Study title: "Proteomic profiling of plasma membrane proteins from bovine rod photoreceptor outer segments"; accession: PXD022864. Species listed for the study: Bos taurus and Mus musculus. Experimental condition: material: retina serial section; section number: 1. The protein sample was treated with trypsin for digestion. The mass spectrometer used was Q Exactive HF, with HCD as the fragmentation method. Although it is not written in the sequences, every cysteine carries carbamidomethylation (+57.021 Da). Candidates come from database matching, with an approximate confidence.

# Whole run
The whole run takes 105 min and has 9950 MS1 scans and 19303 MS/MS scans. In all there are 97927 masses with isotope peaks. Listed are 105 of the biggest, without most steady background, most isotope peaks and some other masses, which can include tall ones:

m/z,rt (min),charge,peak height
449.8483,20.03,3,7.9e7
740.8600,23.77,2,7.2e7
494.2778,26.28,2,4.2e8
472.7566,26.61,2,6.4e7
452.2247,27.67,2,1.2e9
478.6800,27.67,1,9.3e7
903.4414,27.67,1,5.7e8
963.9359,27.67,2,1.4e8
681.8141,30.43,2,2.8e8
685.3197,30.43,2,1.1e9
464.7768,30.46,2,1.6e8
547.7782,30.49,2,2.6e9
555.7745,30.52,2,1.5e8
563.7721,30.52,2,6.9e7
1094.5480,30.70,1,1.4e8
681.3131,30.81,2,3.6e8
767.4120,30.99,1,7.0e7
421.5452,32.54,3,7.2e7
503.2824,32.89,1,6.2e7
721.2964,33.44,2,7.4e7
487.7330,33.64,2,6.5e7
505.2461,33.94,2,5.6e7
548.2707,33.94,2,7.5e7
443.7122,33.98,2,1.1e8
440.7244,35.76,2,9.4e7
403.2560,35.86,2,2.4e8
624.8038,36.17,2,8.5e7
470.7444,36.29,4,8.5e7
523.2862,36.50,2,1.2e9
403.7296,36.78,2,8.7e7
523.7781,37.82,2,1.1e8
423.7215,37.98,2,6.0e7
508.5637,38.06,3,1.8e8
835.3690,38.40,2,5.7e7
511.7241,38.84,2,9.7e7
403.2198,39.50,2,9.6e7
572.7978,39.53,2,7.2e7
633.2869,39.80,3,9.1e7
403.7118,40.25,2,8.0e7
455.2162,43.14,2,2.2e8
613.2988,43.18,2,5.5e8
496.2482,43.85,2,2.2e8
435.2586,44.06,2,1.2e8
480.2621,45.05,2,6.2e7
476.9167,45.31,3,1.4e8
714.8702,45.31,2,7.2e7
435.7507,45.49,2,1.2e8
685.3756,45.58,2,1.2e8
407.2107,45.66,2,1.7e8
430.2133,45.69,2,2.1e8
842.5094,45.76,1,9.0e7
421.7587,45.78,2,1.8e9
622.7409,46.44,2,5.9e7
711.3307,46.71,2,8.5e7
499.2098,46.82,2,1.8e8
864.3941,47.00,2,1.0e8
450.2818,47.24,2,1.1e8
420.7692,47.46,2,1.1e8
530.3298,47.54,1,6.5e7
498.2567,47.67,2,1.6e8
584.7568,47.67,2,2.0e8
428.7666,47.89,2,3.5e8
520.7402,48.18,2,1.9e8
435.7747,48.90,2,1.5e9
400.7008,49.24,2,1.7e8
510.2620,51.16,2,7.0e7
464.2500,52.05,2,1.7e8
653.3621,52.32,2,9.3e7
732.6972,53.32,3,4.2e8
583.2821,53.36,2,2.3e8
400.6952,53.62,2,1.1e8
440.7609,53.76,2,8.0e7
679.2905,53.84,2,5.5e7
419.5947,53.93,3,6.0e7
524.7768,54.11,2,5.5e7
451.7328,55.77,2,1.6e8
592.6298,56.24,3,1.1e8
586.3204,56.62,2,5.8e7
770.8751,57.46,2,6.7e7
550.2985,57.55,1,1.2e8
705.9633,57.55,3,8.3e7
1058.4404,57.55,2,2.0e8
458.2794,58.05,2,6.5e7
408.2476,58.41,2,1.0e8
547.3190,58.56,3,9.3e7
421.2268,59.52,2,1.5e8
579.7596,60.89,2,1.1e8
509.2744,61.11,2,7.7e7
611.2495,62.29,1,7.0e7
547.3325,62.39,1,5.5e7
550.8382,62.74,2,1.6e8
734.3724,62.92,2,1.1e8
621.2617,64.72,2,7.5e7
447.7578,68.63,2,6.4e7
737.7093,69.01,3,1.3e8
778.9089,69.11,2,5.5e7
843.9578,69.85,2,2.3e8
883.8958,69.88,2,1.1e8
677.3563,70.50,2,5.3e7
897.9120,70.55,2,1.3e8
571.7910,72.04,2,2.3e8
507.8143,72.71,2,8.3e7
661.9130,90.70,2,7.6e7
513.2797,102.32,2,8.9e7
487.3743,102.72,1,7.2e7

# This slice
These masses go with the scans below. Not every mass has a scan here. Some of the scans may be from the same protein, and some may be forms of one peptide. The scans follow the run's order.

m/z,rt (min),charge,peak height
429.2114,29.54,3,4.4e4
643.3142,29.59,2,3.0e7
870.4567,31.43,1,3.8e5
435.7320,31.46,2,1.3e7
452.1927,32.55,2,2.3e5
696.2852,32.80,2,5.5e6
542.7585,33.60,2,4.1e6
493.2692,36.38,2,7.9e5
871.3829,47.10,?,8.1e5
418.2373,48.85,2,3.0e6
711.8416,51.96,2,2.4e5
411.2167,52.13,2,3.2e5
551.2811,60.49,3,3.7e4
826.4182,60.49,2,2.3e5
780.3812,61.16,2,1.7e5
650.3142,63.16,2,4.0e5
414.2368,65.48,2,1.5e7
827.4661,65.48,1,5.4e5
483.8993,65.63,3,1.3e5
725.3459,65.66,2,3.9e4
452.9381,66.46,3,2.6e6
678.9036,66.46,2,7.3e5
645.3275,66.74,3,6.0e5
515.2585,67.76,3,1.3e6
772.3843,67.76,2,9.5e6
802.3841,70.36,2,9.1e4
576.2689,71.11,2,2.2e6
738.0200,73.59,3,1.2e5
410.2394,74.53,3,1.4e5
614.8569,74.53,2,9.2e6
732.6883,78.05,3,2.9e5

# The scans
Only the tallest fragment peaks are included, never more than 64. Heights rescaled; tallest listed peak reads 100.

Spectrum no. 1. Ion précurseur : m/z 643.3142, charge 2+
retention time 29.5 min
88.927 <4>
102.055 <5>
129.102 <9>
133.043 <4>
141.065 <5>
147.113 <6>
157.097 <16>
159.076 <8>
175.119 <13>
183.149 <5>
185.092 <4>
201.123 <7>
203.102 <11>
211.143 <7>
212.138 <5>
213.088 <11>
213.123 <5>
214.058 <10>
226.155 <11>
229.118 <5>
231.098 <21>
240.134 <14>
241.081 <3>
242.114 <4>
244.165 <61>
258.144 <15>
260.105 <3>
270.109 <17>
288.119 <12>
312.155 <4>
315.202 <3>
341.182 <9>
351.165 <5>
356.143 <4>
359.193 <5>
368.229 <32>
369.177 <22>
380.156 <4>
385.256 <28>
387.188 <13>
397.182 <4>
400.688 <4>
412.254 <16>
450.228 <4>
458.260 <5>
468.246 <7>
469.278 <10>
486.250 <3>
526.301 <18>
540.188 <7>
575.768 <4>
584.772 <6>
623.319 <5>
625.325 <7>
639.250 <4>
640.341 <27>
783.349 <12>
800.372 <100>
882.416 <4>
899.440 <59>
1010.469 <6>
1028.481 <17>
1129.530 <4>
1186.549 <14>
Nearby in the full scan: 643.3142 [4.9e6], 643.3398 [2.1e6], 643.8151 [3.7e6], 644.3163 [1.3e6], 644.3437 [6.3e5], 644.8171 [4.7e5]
Annotated peaks: 800.372 y8, 244.165 y2, 899.440 y9, 640.341 y7, 369.177 b4-H2O, 231.098 internal TE, 526.301 y6, 1028.481 y10, 270.109 internal GTE-H2O, 412.254 y4, 157.097 b2, 258.144 b3, 1186.549 y12, 240.134 b3-H2O, 387.188 b4, 288.119 internal GTE, 783.349 y8-NH3, 203.102 internal TE-CO, 226.155 y2-H2O, 213.088 internal TE-H2O, 469.278 y5, 129.102 a2, 159.076 internal GT, 468.246 b5-H2O, 201.123 internal EV-CO, 147.113 y1, 1010.469 y10-H2O, 584.772 y12-H2O^2, 102.055 imm. E, 359.193 a4, 141.065 internal GT-H2O, 623.319 y7-NH3, 458.260 a5, 229.118 internal EV, 1129.530 y11, 400.688 y8^2, 882.416 y9-NH3, 450.228 y9^2, 133.043 imm. C(cam), 315.202 y3, 260.105 internal VC, 486.250 b5
Rank 1: VGTEVCNGGPAPK [99%]
From: Rod cGMP-specific 3',5'-cyclic phosphodiesterase subunit beta (Pde6b, P23440)

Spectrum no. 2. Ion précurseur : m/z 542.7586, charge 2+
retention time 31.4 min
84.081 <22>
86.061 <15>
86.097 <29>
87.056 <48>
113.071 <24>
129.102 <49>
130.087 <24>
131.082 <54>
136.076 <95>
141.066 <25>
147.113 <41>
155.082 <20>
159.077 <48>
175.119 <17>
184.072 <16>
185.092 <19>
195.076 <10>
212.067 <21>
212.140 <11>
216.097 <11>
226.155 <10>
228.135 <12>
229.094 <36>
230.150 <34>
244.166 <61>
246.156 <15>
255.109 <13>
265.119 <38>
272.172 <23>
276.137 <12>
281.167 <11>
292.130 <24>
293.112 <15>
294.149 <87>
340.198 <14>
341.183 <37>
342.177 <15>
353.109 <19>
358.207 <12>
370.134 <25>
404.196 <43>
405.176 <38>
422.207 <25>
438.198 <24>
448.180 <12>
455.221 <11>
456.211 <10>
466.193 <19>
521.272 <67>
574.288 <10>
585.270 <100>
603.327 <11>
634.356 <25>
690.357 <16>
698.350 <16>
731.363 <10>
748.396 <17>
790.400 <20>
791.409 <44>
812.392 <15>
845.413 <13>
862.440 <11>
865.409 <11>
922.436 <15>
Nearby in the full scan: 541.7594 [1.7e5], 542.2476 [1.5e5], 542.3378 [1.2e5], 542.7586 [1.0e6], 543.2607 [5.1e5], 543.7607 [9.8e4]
Annotated peaks: 585.270 y4, 136.076 imm. Y, 294.149 y2, 521.272 y4-CH4SO, 131.082 a2, 129.102 y1-H2O, 159.077 b2, 87.056 imm. N, 404.196 y3-H2O, 147.113 y1, 230.150 y2-CH4SO, 86.097 imm. L/I, 634.356 y5-CH4SO, 141.066 b2-H2O, 370.134 b4-NH3, 422.207 y3, 130.087 y1-NH3, 84.081 imm. K-NH3, 748.396 y6-CH4SO, 698.350 y5, 342.177 internal NNL, 812.392 y6, 255.109 b3-H2O, 358.207 y3-CH4SO, 276.137 y2-H2O, 862.440 y7-CH4SO
Rank 1: GTNNLYQM[+15.9949]K [99%]
From: Rod cGMP-specific 3',5'-cyclic phosphodiesterase subunit beta (Pde6b, P23440) (or a close relative)

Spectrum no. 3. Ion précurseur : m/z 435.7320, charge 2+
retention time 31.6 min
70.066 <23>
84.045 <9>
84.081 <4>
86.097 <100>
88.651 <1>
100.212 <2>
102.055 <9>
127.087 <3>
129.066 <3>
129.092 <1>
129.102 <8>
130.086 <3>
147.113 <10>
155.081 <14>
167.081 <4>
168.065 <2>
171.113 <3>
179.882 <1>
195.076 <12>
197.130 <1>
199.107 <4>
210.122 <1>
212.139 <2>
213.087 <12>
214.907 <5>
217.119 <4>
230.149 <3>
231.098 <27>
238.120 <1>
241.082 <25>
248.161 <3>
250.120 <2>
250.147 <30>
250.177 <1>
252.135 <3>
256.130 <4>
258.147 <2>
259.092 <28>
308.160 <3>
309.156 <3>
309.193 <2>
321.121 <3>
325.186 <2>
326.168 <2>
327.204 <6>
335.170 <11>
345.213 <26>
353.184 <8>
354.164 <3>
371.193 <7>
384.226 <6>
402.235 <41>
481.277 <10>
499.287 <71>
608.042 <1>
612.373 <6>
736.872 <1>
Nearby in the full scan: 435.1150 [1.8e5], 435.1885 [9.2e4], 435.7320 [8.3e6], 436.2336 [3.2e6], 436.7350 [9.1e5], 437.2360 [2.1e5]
Annotated peaks: 86.097 imm. L/I, 499.287 y5, 402.235 y4, 250.147 y5^2, 259.092 b2, 231.098 a2, 345.213 y3, 241.082 b2-H2O, 70.066 imm. P, 155.081 internal PG, 147.113 y1, 481.277 y5-H2O, 84.045 imm. E-H2O, 102.055 a1, 353.184 internal PGPT, 129.102 y1-H2O, 612.373 y6, 384.226 y4-H2O, 327.204 y3-H2O, 256.130 internal GPT, 199.107 internal PT, 84.081 imm. K-NH3, 130.086 y1-NH3, 171.113 internal PT-CO, 230.149 y2-H2O, 248.161 y2, 127.087 internal PG-CO, 354.164 b3-H2O, 252.135 internal PGP, 238.120 internal GPT-H2O
Rank 1: EELPGPTK [99%]
From: Rod cGMP-specific 3',5'-cyclic phosphodiesterase subunit beta (Pde6b, P23440)

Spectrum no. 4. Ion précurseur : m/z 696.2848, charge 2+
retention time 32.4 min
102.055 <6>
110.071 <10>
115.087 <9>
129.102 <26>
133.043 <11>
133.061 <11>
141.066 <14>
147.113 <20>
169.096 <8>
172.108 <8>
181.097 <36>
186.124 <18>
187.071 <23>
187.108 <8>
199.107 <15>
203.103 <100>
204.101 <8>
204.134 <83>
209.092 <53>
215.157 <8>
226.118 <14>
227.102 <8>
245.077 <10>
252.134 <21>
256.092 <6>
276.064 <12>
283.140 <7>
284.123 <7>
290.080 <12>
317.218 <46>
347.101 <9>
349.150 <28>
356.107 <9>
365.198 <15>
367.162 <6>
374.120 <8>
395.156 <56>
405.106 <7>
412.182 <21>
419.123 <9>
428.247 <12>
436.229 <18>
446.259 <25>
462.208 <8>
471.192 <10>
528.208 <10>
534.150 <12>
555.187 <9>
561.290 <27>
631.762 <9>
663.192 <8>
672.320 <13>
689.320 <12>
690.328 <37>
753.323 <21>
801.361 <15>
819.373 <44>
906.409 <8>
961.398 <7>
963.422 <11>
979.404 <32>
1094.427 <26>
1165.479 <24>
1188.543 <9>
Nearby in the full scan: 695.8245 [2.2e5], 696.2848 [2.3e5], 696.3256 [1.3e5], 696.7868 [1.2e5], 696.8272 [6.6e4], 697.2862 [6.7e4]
Annotated peaks: 204.134 y2, 395.156 b4-H2O, 209.092 b2-H2O, 317.218 y3, 819.373 y7, 690.328 y6, 979.404 y8, 561.290 y5, 1094.427 y9, 129.102 y1-H2O, 446.259 y4, 1165.479 y10, 187.071 internal AD, 147.113 y1, 186.124 y2-H2O, 199.107 a2, 801.361 y7-H2O, 672.320 y6-H2O, 428.247 y4-H2O, 290.080 internal CE, 276.064 internal DC, 534.150 internal DCEE, 133.043 imm. C(cam), 245.077 internal ED, 419.123 internal CEE, 631.762 y11^2, 347.101 internal ADC, 356.107 internal EED-H2O, 555.187 b5-H2O, 374.120 internal EED, 227.102 b2, 169.096 internal PA, 187.108 y2-NH3, 405.106 internal DCE, 284.123 internal PAD, 961.398 y8-H2O, 102.055 a1
Rank 1: EPADCEEDELGK [99%]
From: Rod cGMP-specific 3',5'-cyclic phosphodiesterase subunit beta (Pde6b, P23440)

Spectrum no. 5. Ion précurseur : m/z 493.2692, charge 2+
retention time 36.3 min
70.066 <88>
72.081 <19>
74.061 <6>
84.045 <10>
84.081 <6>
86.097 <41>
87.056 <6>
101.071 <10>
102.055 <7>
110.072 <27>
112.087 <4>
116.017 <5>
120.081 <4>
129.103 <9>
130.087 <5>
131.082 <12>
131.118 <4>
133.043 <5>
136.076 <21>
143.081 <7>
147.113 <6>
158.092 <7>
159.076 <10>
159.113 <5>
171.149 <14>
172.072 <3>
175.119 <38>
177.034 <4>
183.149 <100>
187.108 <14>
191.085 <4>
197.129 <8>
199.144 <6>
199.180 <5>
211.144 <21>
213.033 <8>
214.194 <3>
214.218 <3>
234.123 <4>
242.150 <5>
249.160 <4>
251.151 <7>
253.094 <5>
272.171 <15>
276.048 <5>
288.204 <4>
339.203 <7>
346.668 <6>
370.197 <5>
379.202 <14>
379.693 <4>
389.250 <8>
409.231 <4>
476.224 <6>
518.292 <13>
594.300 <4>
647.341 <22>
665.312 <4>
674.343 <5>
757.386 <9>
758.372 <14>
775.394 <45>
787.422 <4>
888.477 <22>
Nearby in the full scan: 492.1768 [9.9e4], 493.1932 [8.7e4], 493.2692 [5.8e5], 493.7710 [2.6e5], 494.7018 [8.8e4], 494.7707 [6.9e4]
Annotated peaks: 183.149 a2, 70.066 imm. P, 775.394 y6, 86.097 imm. L/I, 175.119 y1, 647.341 y5, 888.477 y7, 211.144 b2, 758.372 y6-NH3, 518.292 y4, 84.045 imm. E-H2O, 101.071 imm. Q, 757.386 y6-H2O, 389.250 y3, 339.203 b3, 158.092 y1-NH3, 102.055 imm. E, 74.061 imm. T, 242.150 internal LQ, 288.204 y2, 112.087 imm. R-NH3
Rank 1: PLQEETLR [99%]
From: Tubby-related protein 1 (Tulp1, Q9Z273)

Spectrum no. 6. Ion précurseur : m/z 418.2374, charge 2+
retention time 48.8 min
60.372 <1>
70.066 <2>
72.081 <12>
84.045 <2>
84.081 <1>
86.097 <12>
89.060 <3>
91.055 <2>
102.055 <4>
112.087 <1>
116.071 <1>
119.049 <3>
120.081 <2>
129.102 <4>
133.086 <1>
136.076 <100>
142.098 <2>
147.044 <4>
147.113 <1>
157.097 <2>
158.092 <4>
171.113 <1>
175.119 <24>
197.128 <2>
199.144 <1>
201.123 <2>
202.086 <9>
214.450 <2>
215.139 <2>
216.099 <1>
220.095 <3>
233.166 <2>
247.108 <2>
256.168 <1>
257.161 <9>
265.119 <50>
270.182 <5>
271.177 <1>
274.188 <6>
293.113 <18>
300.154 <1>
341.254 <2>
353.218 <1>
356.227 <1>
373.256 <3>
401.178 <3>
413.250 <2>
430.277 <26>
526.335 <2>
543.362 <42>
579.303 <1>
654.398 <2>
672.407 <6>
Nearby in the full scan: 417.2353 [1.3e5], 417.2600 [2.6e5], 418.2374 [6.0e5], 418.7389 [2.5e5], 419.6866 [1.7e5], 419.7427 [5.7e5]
Annotated peaks: 136.076 imm. Y, 265.119 a2, 543.362 y5, 430.277 y4, 175.119 y1, 293.113 b2, 72.081 imm. V, 86.097 imm. L/I, 257.161 y2-NH3, 274.188 y2, 672.407 y6, 270.182 internal LGV, 129.102 internal GV-CO, 102.055 imm. E, 158.092 y1-NH3, 373.256 y3, 654.398 y6-H2O, 526.335 y5-NH3, 157.097 internal GV, 84.045 imm. E-H2O, 413.250 y4-NH3, 256.168 internal GVV, 356.227 y3-NH3, 199.144 internal VV, 112.087 imm. R-NH3, 300.154 internal ELG, 171.113 internal LG
Rank 1: YELGVVR [99%]
From: Rod cGMP-specific 3',5'-cyclic phosphodiesterase subunit beta (Pde6b, P23440)

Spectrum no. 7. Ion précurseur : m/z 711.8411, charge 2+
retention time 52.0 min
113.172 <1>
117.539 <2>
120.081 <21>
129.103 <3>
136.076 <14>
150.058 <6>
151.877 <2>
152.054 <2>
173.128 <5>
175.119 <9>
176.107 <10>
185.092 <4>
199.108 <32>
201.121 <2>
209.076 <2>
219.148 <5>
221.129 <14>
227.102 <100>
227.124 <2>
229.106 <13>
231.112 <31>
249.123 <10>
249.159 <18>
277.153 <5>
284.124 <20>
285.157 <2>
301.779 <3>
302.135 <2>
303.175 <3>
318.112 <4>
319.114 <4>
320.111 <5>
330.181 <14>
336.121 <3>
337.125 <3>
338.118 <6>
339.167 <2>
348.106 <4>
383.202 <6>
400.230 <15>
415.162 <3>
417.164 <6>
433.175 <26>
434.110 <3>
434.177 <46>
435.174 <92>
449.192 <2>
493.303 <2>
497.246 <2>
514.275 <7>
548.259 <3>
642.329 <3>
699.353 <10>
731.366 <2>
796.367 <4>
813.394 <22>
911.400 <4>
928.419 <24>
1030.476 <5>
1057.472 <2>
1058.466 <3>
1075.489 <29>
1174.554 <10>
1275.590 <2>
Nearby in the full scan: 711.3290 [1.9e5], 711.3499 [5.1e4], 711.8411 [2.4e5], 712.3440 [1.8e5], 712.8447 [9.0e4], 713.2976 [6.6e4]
Annotated peaks: 231.112 b2-H2O, 1075.489 y9, 928.419 y8, 813.394 y7, 120.081 imm. F, 400.230 y3, 330.181 b3-H2O, 221.129 a2, 249.123 b2, 1174.554 y10, 699.353 y6, 175.119 y1, 514.275 y4, 383.202 y3-NH3, 911.400 y8-NH3, 796.367 y7-NH3, 1058.466 y9-NH3, 642.329 y5, 303.175 y2, 497.246 y4-NH3, 1057.472 y9-H2O, 1275.590 y11
Rank 1: FTVFDNGQNPQR [99%]
From: Tubby-related protein 1 (Tulp1, Q9Z273)

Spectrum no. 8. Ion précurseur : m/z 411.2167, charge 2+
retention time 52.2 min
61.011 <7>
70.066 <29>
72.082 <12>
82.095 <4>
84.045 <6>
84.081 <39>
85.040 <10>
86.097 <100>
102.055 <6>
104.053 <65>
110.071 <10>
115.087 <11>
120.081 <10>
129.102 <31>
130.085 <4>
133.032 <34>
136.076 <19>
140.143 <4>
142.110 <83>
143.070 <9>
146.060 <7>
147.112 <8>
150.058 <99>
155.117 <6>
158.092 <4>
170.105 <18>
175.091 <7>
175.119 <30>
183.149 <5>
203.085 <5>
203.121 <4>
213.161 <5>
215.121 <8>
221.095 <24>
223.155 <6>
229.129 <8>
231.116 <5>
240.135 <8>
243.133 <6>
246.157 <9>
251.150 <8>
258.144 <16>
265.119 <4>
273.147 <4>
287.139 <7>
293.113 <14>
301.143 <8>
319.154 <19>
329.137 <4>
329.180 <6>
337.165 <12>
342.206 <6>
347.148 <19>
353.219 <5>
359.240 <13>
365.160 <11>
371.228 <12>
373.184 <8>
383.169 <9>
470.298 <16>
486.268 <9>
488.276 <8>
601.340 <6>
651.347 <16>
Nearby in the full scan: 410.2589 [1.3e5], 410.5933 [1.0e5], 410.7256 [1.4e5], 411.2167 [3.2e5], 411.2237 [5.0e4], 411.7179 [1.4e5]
Annotated peaks: 86.097 imm. L/I, 150.058 y1, 104.053 imm. M, 84.081 imm. K-NH3, 221.095 y2, 258.144 b2, 470.298 b4, 371.228 b3, 72.082 imm. V, 240.135 b2-H2O, 102.055 imm. E, 84.045 imm. E-H2O, 601.340 b5, 353.219 b3-H2O, 203.085 y2-H2O
Rank 1: KEIVMAM [95%]
From: Rod cGMP-specific 3',5'-cyclic phosphodiesterase subunit beta (Pde6b, P23440) (or a close relative)

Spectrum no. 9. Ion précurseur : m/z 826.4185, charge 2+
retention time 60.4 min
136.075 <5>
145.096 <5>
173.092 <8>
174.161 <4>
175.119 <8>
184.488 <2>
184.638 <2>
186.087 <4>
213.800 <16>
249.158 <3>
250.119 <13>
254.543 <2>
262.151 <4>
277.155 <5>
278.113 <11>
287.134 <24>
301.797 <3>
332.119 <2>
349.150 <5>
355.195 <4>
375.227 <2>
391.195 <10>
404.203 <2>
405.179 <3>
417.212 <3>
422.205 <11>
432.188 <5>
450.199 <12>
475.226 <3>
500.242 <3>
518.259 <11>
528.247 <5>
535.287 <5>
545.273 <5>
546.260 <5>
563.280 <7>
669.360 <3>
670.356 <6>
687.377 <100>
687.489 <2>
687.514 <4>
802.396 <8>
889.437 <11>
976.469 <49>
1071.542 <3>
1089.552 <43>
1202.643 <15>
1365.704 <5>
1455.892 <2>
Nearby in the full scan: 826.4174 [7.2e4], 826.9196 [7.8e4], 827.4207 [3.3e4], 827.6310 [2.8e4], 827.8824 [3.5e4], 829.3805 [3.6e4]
Annotated peaks: 687.377 y6, 976.469 y9, 1089.552 y10, 287.134 b3, 1202.643 y11, 250.119 internal NY-CO, 450.199 b4, 422.205 a4, 889.437 y8, 278.113 internal NY, 391.195 internal NYL, 173.092 b2, 175.119 y1, 802.396 y7, 563.280 b5, 670.356 y6-NH3, 535.287 a5, 277.155 internal YL, 1365.704 y12, 136.075 imm. Y, 349.150 internal ANY, 145.096 a2, 546.260 b5-NH3, 432.188 b4-H2O, 186.087 internal AN, 262.151 y2, 1071.542 y10-H2O, 249.158 internal YL-CO
Rank 1: TANYLISSDPTNLSR [99%]
From: Tubby-related protein 1 (Tulp1, Q9Z273)

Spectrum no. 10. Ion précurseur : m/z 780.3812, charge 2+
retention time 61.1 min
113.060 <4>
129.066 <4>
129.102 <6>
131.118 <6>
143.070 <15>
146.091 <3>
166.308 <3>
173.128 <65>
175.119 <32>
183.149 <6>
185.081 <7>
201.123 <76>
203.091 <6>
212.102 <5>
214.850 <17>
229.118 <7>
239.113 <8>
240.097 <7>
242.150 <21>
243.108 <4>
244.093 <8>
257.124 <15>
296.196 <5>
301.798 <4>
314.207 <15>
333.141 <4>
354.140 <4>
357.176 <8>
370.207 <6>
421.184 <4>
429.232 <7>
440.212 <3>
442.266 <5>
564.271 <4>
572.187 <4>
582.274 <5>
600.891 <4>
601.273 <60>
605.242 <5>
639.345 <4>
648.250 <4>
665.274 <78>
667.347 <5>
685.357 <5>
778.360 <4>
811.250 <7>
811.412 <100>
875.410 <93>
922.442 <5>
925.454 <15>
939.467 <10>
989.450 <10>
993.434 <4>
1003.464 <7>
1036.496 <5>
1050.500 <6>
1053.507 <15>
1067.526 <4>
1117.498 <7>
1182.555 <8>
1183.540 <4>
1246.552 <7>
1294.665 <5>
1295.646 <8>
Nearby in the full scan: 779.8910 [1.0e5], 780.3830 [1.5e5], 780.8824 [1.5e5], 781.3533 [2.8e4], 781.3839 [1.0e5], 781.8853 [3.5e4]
Annotated peaks: 811.412 y7-CH4SO, 875.410 y7, 665.274 y5, 201.123 b2, 173.128 a2, 601.273 y5-CH4SO, 175.119 y1, 257.124 internal QQ, 314.207 b3, 939.467 y8-CH4SO, 1182.555 y10-CH4SO, 1295.646 y11-CH4SO, 357.176 internal LDQ, 244.093 internal DQ, 229.118 internal LD, 1246.552 y10, 429.232 b4, 1003.464 y8, 296.196 b3-H2O, 667.347 b6-H2O, 685.357 b6, 1067.526 y9-CH4SO, 421.184 y3, 648.250 y5-NH3, 778.360 y6
Rank 1: TVLDQQPIPM[+15.9949]MDR [85%] or TVLDQQPIPMM[+15.9949]DR [10%]
The doubt is over which residue is modified.
From: Rod cGMP-specific 3',5'-cyclic phosphodiesterase subunit beta (Pde6b, P23440)

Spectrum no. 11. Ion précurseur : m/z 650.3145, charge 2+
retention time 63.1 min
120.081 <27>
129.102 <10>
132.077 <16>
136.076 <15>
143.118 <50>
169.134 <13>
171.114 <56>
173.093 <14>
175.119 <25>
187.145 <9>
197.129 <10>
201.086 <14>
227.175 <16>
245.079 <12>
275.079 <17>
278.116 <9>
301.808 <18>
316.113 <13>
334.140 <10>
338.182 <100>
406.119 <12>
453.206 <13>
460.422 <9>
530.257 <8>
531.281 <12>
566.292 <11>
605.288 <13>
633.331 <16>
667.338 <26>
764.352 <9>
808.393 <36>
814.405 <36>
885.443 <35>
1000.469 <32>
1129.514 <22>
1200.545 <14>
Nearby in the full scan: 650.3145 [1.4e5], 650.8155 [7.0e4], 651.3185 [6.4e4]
Annotated peaks: 338.182 y2, 171.114 b2, 143.118 a2, 814.405 y6, 885.443 y7, 1000.469 y8, 120.081 imm. F, 667.338 y5, 175.119 y1, 1129.514 y9, 136.076 imm. Y, 201.086 internal AE, 173.093 internal AE-CO, 1200.545 y10, 316.113 internal AED, 453.206 y3, 566.292 y4, 334.140 internal DAF
Rank 1: VAEDAFTLDYR [99%]
From: Tubby-related protein 1 (Tulp1, Q9Z273)

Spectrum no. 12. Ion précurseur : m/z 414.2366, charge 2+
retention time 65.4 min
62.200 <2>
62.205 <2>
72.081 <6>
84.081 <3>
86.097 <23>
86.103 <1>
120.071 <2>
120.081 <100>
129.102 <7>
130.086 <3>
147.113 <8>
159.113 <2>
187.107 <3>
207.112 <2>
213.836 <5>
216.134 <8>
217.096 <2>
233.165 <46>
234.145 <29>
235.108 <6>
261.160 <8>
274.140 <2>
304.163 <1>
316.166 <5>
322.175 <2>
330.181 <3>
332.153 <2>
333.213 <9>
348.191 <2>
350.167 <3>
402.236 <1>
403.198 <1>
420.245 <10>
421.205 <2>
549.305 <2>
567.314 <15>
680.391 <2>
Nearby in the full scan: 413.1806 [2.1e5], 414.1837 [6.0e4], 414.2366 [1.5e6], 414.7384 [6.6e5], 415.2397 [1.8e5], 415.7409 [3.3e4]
Annotated peaks: 120.081 imm. F, 233.165 a2, 234.145 y2, 86.097 imm. L/I, 567.314 y5, 420.245 y4, 333.213 y3, 261.160 b2, 147.113 y1, 216.134 y2-H2O, 129.102 y1-H2O, 72.081 imm. V, 235.108 internal FS, 187.107 internal SV, 330.181 internal LFS-H2O, 84.081 imm. K-NH3, 130.086 y1-NH3, 217.096 internal FS-H2O, 207.112 internal FS-CO, 549.305 y5-H2O, 274.140 internal SVS, 159.113 internal SV-CO, 348.191 internal LFS, 680.391 y6, 421.205 internal FSVS, 402.236 y4-H2O
Rank 1: FLFSVSK [99%]
From: Rod cGMP-specific 3',5'-cyclic phosphodiesterase subunit beta (Pde6b, P23440)

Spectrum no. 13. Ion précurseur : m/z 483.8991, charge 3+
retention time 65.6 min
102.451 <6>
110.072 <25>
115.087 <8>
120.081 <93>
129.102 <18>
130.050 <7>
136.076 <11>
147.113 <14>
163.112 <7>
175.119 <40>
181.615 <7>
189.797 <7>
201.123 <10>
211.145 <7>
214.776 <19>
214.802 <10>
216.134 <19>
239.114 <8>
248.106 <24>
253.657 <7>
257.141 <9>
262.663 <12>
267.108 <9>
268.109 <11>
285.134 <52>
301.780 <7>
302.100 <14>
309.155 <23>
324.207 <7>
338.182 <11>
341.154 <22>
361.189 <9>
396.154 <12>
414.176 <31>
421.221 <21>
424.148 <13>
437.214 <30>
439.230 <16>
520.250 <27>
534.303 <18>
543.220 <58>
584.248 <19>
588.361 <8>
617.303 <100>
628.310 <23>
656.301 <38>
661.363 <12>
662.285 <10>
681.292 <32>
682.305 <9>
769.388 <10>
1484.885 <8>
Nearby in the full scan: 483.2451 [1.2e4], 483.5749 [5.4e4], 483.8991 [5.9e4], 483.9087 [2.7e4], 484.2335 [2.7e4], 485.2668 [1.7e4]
Annotated peaks: 617.303 y5-CH4SO, 120.081 imm. F, 543.220 b4, 285.134 b2, 175.119 y1, 656.301 b5, 414.176 b3, 437.214 y3, 520.250 y4-CH4SO, 110.072 imm. H, 309.155 y5-CH4SO^2, 628.310 a5, 341.154 y5^2, 584.248 y4, 769.388 b6, 267.108 internal HE, 257.141 a2, 239.114 internal HE-CO, 211.145 internal LP
Rank 1: FHEEILPM[+15.9949]FDR [99%]
From: Rod cGMP-specific 3',5'-cyclic phosphodiesterase subunit beta (Pde6b, P23440)

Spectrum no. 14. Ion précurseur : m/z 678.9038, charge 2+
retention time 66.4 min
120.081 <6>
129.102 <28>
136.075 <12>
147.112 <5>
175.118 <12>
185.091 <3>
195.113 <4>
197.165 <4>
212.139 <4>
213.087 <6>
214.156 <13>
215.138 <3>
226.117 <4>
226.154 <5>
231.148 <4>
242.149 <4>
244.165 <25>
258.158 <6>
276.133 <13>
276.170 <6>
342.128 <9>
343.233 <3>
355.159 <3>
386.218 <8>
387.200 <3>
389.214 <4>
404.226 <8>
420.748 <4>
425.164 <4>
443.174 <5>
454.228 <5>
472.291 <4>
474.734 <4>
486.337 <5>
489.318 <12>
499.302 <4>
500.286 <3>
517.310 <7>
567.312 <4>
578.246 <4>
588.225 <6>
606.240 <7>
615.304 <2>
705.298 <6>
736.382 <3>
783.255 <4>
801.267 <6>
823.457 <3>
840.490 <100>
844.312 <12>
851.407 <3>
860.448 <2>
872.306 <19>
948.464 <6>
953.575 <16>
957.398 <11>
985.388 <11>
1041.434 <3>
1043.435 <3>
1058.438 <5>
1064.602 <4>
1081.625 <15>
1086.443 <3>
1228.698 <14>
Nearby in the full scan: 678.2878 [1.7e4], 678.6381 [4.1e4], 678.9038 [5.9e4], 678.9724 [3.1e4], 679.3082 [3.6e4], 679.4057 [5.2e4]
Annotated peaks: 840.490 y7, 953.575 y8, 1081.625 y9, 1228.698 y10, 214.156 internal QI-CO, 276.133 internal FQ, 175.118 y1, 489.318 a4, 386.218 b3-H2O, 404.226 b3, 517.310 b4, 120.081 imm. F, 258.158 b2-H2O, 276.170 b2, 454.228 internal PQEV, 486.337 y4, 1064.602 y9-NH3, 242.149 internal QI, 567.312 internal PQEVL, 420.748 y7^2, 499.302 b4-H2O, 389.214 internal FQI, 226.117 internal PQ, 823.457 y7-NH3, 387.200 b3-NH3, 500.286 b4-NH3, 355.159 internal PQE
Rank 1: KFQIPQEVLVR [99%]
From: Rod cGMP-specific 3',5'-cyclic phosphodiesterase subunit beta (Pde6b, P23440)

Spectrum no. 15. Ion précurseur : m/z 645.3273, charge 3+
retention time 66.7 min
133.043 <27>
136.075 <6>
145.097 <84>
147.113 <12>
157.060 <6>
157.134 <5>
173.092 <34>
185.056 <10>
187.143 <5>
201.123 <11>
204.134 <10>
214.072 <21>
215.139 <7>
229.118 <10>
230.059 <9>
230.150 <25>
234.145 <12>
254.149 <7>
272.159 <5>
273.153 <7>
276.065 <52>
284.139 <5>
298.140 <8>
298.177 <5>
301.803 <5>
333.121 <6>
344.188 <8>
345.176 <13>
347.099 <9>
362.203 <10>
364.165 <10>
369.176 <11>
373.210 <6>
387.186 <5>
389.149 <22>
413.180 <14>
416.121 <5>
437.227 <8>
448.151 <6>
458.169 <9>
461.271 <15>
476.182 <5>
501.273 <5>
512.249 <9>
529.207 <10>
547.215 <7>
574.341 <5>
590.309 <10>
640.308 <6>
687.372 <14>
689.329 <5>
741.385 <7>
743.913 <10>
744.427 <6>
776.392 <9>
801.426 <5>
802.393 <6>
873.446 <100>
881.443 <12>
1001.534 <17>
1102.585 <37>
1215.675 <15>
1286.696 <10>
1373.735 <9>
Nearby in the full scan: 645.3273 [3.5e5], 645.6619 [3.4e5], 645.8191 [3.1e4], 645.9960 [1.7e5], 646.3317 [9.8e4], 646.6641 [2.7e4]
Annotated peaks: 873.446 y7, 145.097 a2, 276.065 internal CD, 1102.585 y9, 173.092 b2, 133.043 imm. C(cam), 230.150 internal TK, 389.149 internal CDL, 1001.534 y8, 1215.675 y10, 461.271 y4, 687.372 y12^2, 413.180 internal PWE, 345.176 y3-NH3, 147.113 y1, 234.145 y2, 881.443 y15^2, 201.123 internal LS, 743.913 y13^2, 590.309 y5, 1286.696 y11, 362.203 y3, 229.118 internal DL, 512.249 internal PWEV, 1373.735 y12, 347.099 internal ACD, 776.392 y6, 437.227 y7^2, 344.188 y3-H2O, 254.149 internal LSA-H2O, 215.139 internal IT, 448.151 b4, 373.210 internal SAIT, 640.308 internal PWEVQ, 333.121 b3, 187.143 internal IT-CO, 501.273 y8^2, 272.159 internal LSA, 284.139 internal PW, 801.426 y14^2, 387.186 internal DLSA, 476.182 internal CDLS
Rank 1: TACDLSAITKPWEVQSK [99%]
From: Rod cGMP-specific 3',5'-cyclic phosphodiesterase subunit beta (Pde6b, P23440) (or a close relative)

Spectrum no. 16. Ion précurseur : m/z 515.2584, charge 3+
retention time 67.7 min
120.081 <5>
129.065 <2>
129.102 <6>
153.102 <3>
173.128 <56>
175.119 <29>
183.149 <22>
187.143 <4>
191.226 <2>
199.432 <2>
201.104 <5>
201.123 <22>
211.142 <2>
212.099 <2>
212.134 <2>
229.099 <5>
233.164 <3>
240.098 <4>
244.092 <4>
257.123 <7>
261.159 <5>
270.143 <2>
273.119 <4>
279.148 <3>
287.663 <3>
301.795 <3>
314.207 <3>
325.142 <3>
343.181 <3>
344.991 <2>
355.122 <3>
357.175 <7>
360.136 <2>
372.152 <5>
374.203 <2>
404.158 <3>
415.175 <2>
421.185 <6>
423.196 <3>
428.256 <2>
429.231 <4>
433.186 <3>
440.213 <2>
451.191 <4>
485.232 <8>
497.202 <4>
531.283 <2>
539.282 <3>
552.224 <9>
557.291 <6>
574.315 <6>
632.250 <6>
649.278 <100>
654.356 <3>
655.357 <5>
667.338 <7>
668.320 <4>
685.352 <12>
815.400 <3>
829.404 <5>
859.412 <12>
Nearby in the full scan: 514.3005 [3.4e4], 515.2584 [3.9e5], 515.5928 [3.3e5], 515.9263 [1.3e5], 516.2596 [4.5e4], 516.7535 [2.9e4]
Compared with scan 10, the neutral mass is about 15.99 Da lighter. Recurring here: scan 10's b2, b3, b4, b6, y1 and y3. Moved by the same mass: that scan's y5 to 649.278, y7 to 859.412.
Annotated peaks: 649.278 y5, 173.128 a2, 175.119 y1, 201.123 b2, 183.149 internal PI-CO, 685.352 b6, 859.412 y7, 552.224 y4, 485.232 y8-H2O^2, 257.123 internal QQ, 667.338 b6-H2O, 357.175 internal LDQ, 421.185 y3, 557.291 b5, 632.250 y5-NH3, 201.104 internal PM-CO, 229.099 internal PM, 372.152 internal DQQ, 273.119 y2-NH3, 668.320 b6-NH3, 429.231 b4, 244.092 internal DQ, 325.142 y5^2, 539.282 b5-H2O, 404.158 y3-NH3, 314.207 b3, 211.142 internal PI
Rank 1: TVLDQQPIPMMDR [99%]
From: Rod cGMP-specific 3',5'-cyclic phosphodiesterase subunit beta (Pde6b, P23440)

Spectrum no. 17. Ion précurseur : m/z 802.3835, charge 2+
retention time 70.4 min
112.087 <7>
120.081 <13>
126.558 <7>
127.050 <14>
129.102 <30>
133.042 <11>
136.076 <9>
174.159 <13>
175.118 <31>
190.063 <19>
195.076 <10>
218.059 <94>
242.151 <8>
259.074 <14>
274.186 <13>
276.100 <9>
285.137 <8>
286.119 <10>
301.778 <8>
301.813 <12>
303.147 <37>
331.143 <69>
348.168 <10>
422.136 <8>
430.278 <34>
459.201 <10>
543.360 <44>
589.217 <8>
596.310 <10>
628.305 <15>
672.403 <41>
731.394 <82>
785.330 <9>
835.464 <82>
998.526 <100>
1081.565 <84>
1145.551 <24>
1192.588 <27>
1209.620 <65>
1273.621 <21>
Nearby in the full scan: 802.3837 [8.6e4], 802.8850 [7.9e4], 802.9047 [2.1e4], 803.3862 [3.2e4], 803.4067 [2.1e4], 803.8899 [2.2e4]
Relative to scan 6, the neutral mass is about 768.29 Da heavier. Recurring here: scan 6's y1, y2, y4, y5 and y6.
Annotated peaks: 998.526 y8, 218.059 b2, 1081.565 y9-CH4SO, 835.464 y7, 331.143 b3, 1209.620 y10-CH4SO, 543.360 y5, 672.403 y6, 303.147 a3, 430.278 y4, 175.118 y1, 1273.621 y10, 190.063 a2, 628.305 y10-H2O^2, 274.186 y2, 133.042 a1, 459.201 b4, 276.100 internal QM[+15.9949], 136.076 imm. Y, 242.151 internal IQ, 112.087 imm. R-NH3
Rank 1: CGIQM[+15.9949]YYELGVVR [99%]
From: Rod cGMP-specific 3',5'-cyclic phosphodiesterase subunit beta (Pde6b, P23440)

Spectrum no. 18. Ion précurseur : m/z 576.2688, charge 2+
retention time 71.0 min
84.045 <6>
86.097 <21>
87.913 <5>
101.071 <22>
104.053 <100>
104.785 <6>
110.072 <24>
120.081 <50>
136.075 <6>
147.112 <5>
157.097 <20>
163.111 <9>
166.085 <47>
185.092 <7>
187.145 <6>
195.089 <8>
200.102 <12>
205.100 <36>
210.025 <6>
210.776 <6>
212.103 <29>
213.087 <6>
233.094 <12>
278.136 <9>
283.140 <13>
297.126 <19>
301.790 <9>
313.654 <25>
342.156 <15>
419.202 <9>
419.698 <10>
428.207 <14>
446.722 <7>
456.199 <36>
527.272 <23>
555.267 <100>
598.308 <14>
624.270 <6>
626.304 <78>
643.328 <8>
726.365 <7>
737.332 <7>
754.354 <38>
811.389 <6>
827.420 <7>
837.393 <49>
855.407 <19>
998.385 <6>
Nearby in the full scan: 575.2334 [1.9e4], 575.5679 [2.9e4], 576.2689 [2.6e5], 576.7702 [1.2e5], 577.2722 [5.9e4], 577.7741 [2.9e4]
Annotated peaks: 104.053 imm. M, 555.267 b5, 626.304 b6, 120.081 imm. F, 837.393 b8-H2O, 166.085 y1, 754.354 b7, 205.100 internal TM-CO, 456.199 b4, 313.654 b6^2, 110.072 imm. H, 527.272 a5, 101.071 imm. Q, 297.126 y2, 855.407 b8, 342.156 b3, 598.308 a6, 428.207 b8^2, 200.102 internal AQ, 233.094 internal TM, 419.698 b8-NH3^2, 419.202 b8-H2O^2, 278.136 b5^2, 195.089 b2, 737.332 b7-NH3, 726.365 a7, 84.045 imm. Q-NH3
Rank 1: HGFNVAQTMF [99%]
From: Rod cGMP-specific 3',5'-cyclic phosphodiesterase subunit beta (Pde6b, P23440)

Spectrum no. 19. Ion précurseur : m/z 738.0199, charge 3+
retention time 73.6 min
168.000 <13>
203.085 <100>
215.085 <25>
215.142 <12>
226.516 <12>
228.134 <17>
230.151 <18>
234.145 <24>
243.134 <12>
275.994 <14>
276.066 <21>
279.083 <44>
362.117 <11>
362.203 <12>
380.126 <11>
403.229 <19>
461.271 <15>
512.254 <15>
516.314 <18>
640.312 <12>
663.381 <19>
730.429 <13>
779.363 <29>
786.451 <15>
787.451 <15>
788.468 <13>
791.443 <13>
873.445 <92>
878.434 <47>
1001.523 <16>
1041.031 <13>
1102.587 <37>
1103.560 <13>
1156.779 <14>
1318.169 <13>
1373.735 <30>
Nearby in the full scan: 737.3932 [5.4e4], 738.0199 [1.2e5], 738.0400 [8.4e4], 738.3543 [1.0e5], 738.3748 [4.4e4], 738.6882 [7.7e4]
Relative to scan 15, the neutral mass is about 278.08 Da heavier. Shared peaks include scan 15's y2, y3, y4, y7, y9 and y12.
Annotated peaks: 873.445 y7, 279.083 b2, 1102.587 y9, 1373.735 y12, 215.085 b2-CH4SO, 234.145 y2, 461.271 y4, 640.312 internal PWEVQ, 362.203 y3, 362.117 b3-H2O, 380.126 b3
Rank 1: M[+15.9949]MTACDLSAITKPWEVQSK [60%] or MM[+15.9949]TACDLSAITKPWEVQSK [40%]
The doubt is over which residue is modified.
From: Rod cGMP-specific 3',5'-cyclic phosphodiesterase subunit beta (Pde6b, P23440) (or a close relative)

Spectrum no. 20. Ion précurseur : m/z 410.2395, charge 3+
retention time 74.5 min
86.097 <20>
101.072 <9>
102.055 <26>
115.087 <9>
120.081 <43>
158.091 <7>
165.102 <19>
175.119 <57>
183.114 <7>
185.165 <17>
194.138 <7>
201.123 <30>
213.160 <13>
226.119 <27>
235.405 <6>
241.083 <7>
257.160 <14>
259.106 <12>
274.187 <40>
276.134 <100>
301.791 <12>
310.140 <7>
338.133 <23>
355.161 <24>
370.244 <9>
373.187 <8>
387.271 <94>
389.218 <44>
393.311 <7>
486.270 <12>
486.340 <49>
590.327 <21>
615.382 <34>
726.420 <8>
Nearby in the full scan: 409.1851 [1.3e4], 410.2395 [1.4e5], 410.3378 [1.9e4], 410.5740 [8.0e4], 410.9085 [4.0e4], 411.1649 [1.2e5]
Against scan 14, this peptide measures about 128.10 Da lighter. Recurring here: scan 14's y1 and y4. Shifted by that mass: that scan's b3 to 276.134 (b2 here), b4 to 389.218 (b3 here).
Annotated peaks: 276.134 b2, 387.271 y3, 175.119 y1, 486.340 y4, 389.218 b3, 120.081 imm. F, 274.187 y2, 615.382 y5, 226.119 internal PQ, 102.055 imm. E, 355.161 internal PQE, 86.097 imm. L/I, 185.165 internal VL-CO, 257.160 y2-NH3, 213.160 internal VL, 486.270 b4, 259.106 b2-NH3, 370.244 y3-NH3, 101.072 imm. Q, 726.420 y6-NH3, 158.091 y1-NH3, 194.138 y3^2
Rank 1: FQIPQEVLVR [99%]
From: Rod cGMP-specific 3',5'-cyclic phosphodiesterase subunit beta (Pde6b, P23440)

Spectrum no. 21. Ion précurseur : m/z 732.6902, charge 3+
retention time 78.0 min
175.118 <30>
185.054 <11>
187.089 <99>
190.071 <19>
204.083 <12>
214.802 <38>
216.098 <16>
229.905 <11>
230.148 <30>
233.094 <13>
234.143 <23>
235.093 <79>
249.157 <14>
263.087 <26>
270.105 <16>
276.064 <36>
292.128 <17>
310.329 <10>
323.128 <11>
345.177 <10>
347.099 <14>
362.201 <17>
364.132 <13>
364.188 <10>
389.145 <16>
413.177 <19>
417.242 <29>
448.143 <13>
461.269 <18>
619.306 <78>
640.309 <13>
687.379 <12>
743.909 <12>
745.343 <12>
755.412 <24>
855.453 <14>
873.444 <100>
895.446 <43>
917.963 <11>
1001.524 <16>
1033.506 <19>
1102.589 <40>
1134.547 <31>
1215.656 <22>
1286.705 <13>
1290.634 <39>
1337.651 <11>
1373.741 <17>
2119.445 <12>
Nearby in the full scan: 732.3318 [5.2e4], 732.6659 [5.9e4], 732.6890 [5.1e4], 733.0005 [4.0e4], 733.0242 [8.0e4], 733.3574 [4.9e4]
Compared with scan 15, this peptide measures about 262.09 Da heavier. Shared peaks include that scan's y7, y8, y9, y10, y11, y12, y12^2 and y13^2.
Annotated peaks: 873.444 y7, 235.093 a2, 1102.589 y9, 263.087 b2, 234.143 y2, 1215.656 y10, 413.177 internal PWE, 461.269 y4, 362.201 y3, 1373.741 y12, 1001.524 y8, 389.145 internal CDL, 347.099 internal ACD, 855.453 y7-H2O, 364.132 b3, 640.309 internal PWEVQ, 1286.705 y11, 743.909 y13^2, 687.379 y12^2, 345.177 y3-NH3
Rank 1: MMTACDLSAITKPWEVQSK [99%]
From: Rod cGMP-specific 3',5'-cyclic phosphodiesterase subunit beta (Pde6b, P23440) (or a close relative)

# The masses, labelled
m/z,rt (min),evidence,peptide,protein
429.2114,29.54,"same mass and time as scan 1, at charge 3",VGTEVCNGGPAPK,Pde6b
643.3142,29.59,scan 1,VGTEVCNGGPAPK,Pde6b
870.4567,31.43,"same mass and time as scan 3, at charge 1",EELPGPTK,Pde6b
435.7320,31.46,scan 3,EELPGPTK,Pde6b
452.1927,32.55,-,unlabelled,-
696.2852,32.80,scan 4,EPADCEEDELGK,Pde6b
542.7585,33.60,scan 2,GTNNLYQM[+15.9949]K,Pde6b (or a close relative)
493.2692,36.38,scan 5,PLQEETLR,Tulp1
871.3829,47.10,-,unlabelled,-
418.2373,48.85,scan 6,YELGVVR,Pde6b
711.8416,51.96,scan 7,FTVFDNGQNPQR,Tulp1
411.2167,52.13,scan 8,KEIVMAM,Pde6b (or a close relative)
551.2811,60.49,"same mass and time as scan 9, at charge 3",TANYLISSDPTNLSR,Tulp1
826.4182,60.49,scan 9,TANYLISSDPTNLSR,Tulp1
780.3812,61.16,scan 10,TVLDQQPIPM[+15.9949]MDR (site uncertain),Pde6b
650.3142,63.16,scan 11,VAEDAFTLDYR,Tulp1
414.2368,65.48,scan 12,FLFSVSK,Pde6b
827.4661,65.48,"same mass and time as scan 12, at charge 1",FLFSVSK,Pde6b
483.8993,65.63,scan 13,FHEEILPM[+15.9949]FDR,Pde6b
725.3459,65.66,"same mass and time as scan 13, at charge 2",FHEEILPM[+15.9949]FDR,Pde6b
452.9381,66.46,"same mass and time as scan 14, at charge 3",KFQIPQEVLVR,Pde6b
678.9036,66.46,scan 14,KFQIPQEVLVR,Pde6b
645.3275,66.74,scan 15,TACDLSAITKPWEVQSK,Pde6b (or a close relative)
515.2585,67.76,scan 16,TVLDQQPIPMMDR,Pde6b
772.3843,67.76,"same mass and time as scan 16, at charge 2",TVLDQQPIPMMDR,Pde6b
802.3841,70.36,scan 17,CGIQM[+15.9949]YYELGVVR,Pde6b
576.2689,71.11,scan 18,HGFNVAQTMF,Pde6b
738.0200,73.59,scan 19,M[+15.9949]MTACDLSAITKPWEVQSK (site uncertain),Pde6b (or a close relative)
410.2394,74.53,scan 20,FQIPQEVLVR,Pde6b
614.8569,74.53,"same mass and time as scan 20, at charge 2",FQIPQEVLVR,Pde6b
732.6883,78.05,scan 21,MMTACDLSAITKPWEVQSK,Pde6b (or a close relative)

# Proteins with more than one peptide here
- Scans 1, 2, 3, 4, 6, 8, 10, 12, 13, 14, 15, 16, 17, 18, 19, 20 and 21: 15 peptides of Rod cGMP-specific 3',5'-cyclic phosphodiesterase subunit beta (Pde6b, P23440). These scans cover residues 476-487, 491-498, 519-549, 561-570, 603-611, 706-731, 749-761, 789-799 and 837-849 of its 856 residues. 4 of the peptides could also come from a close relative.
- Scans 5, 7, 9 and 11: 4 peptides of Tubby-related protein 1 (Tulp1, Q9Z273). These scans cover residues 2-9, 348-362, 380-391 and 510-520 of its 543 residues.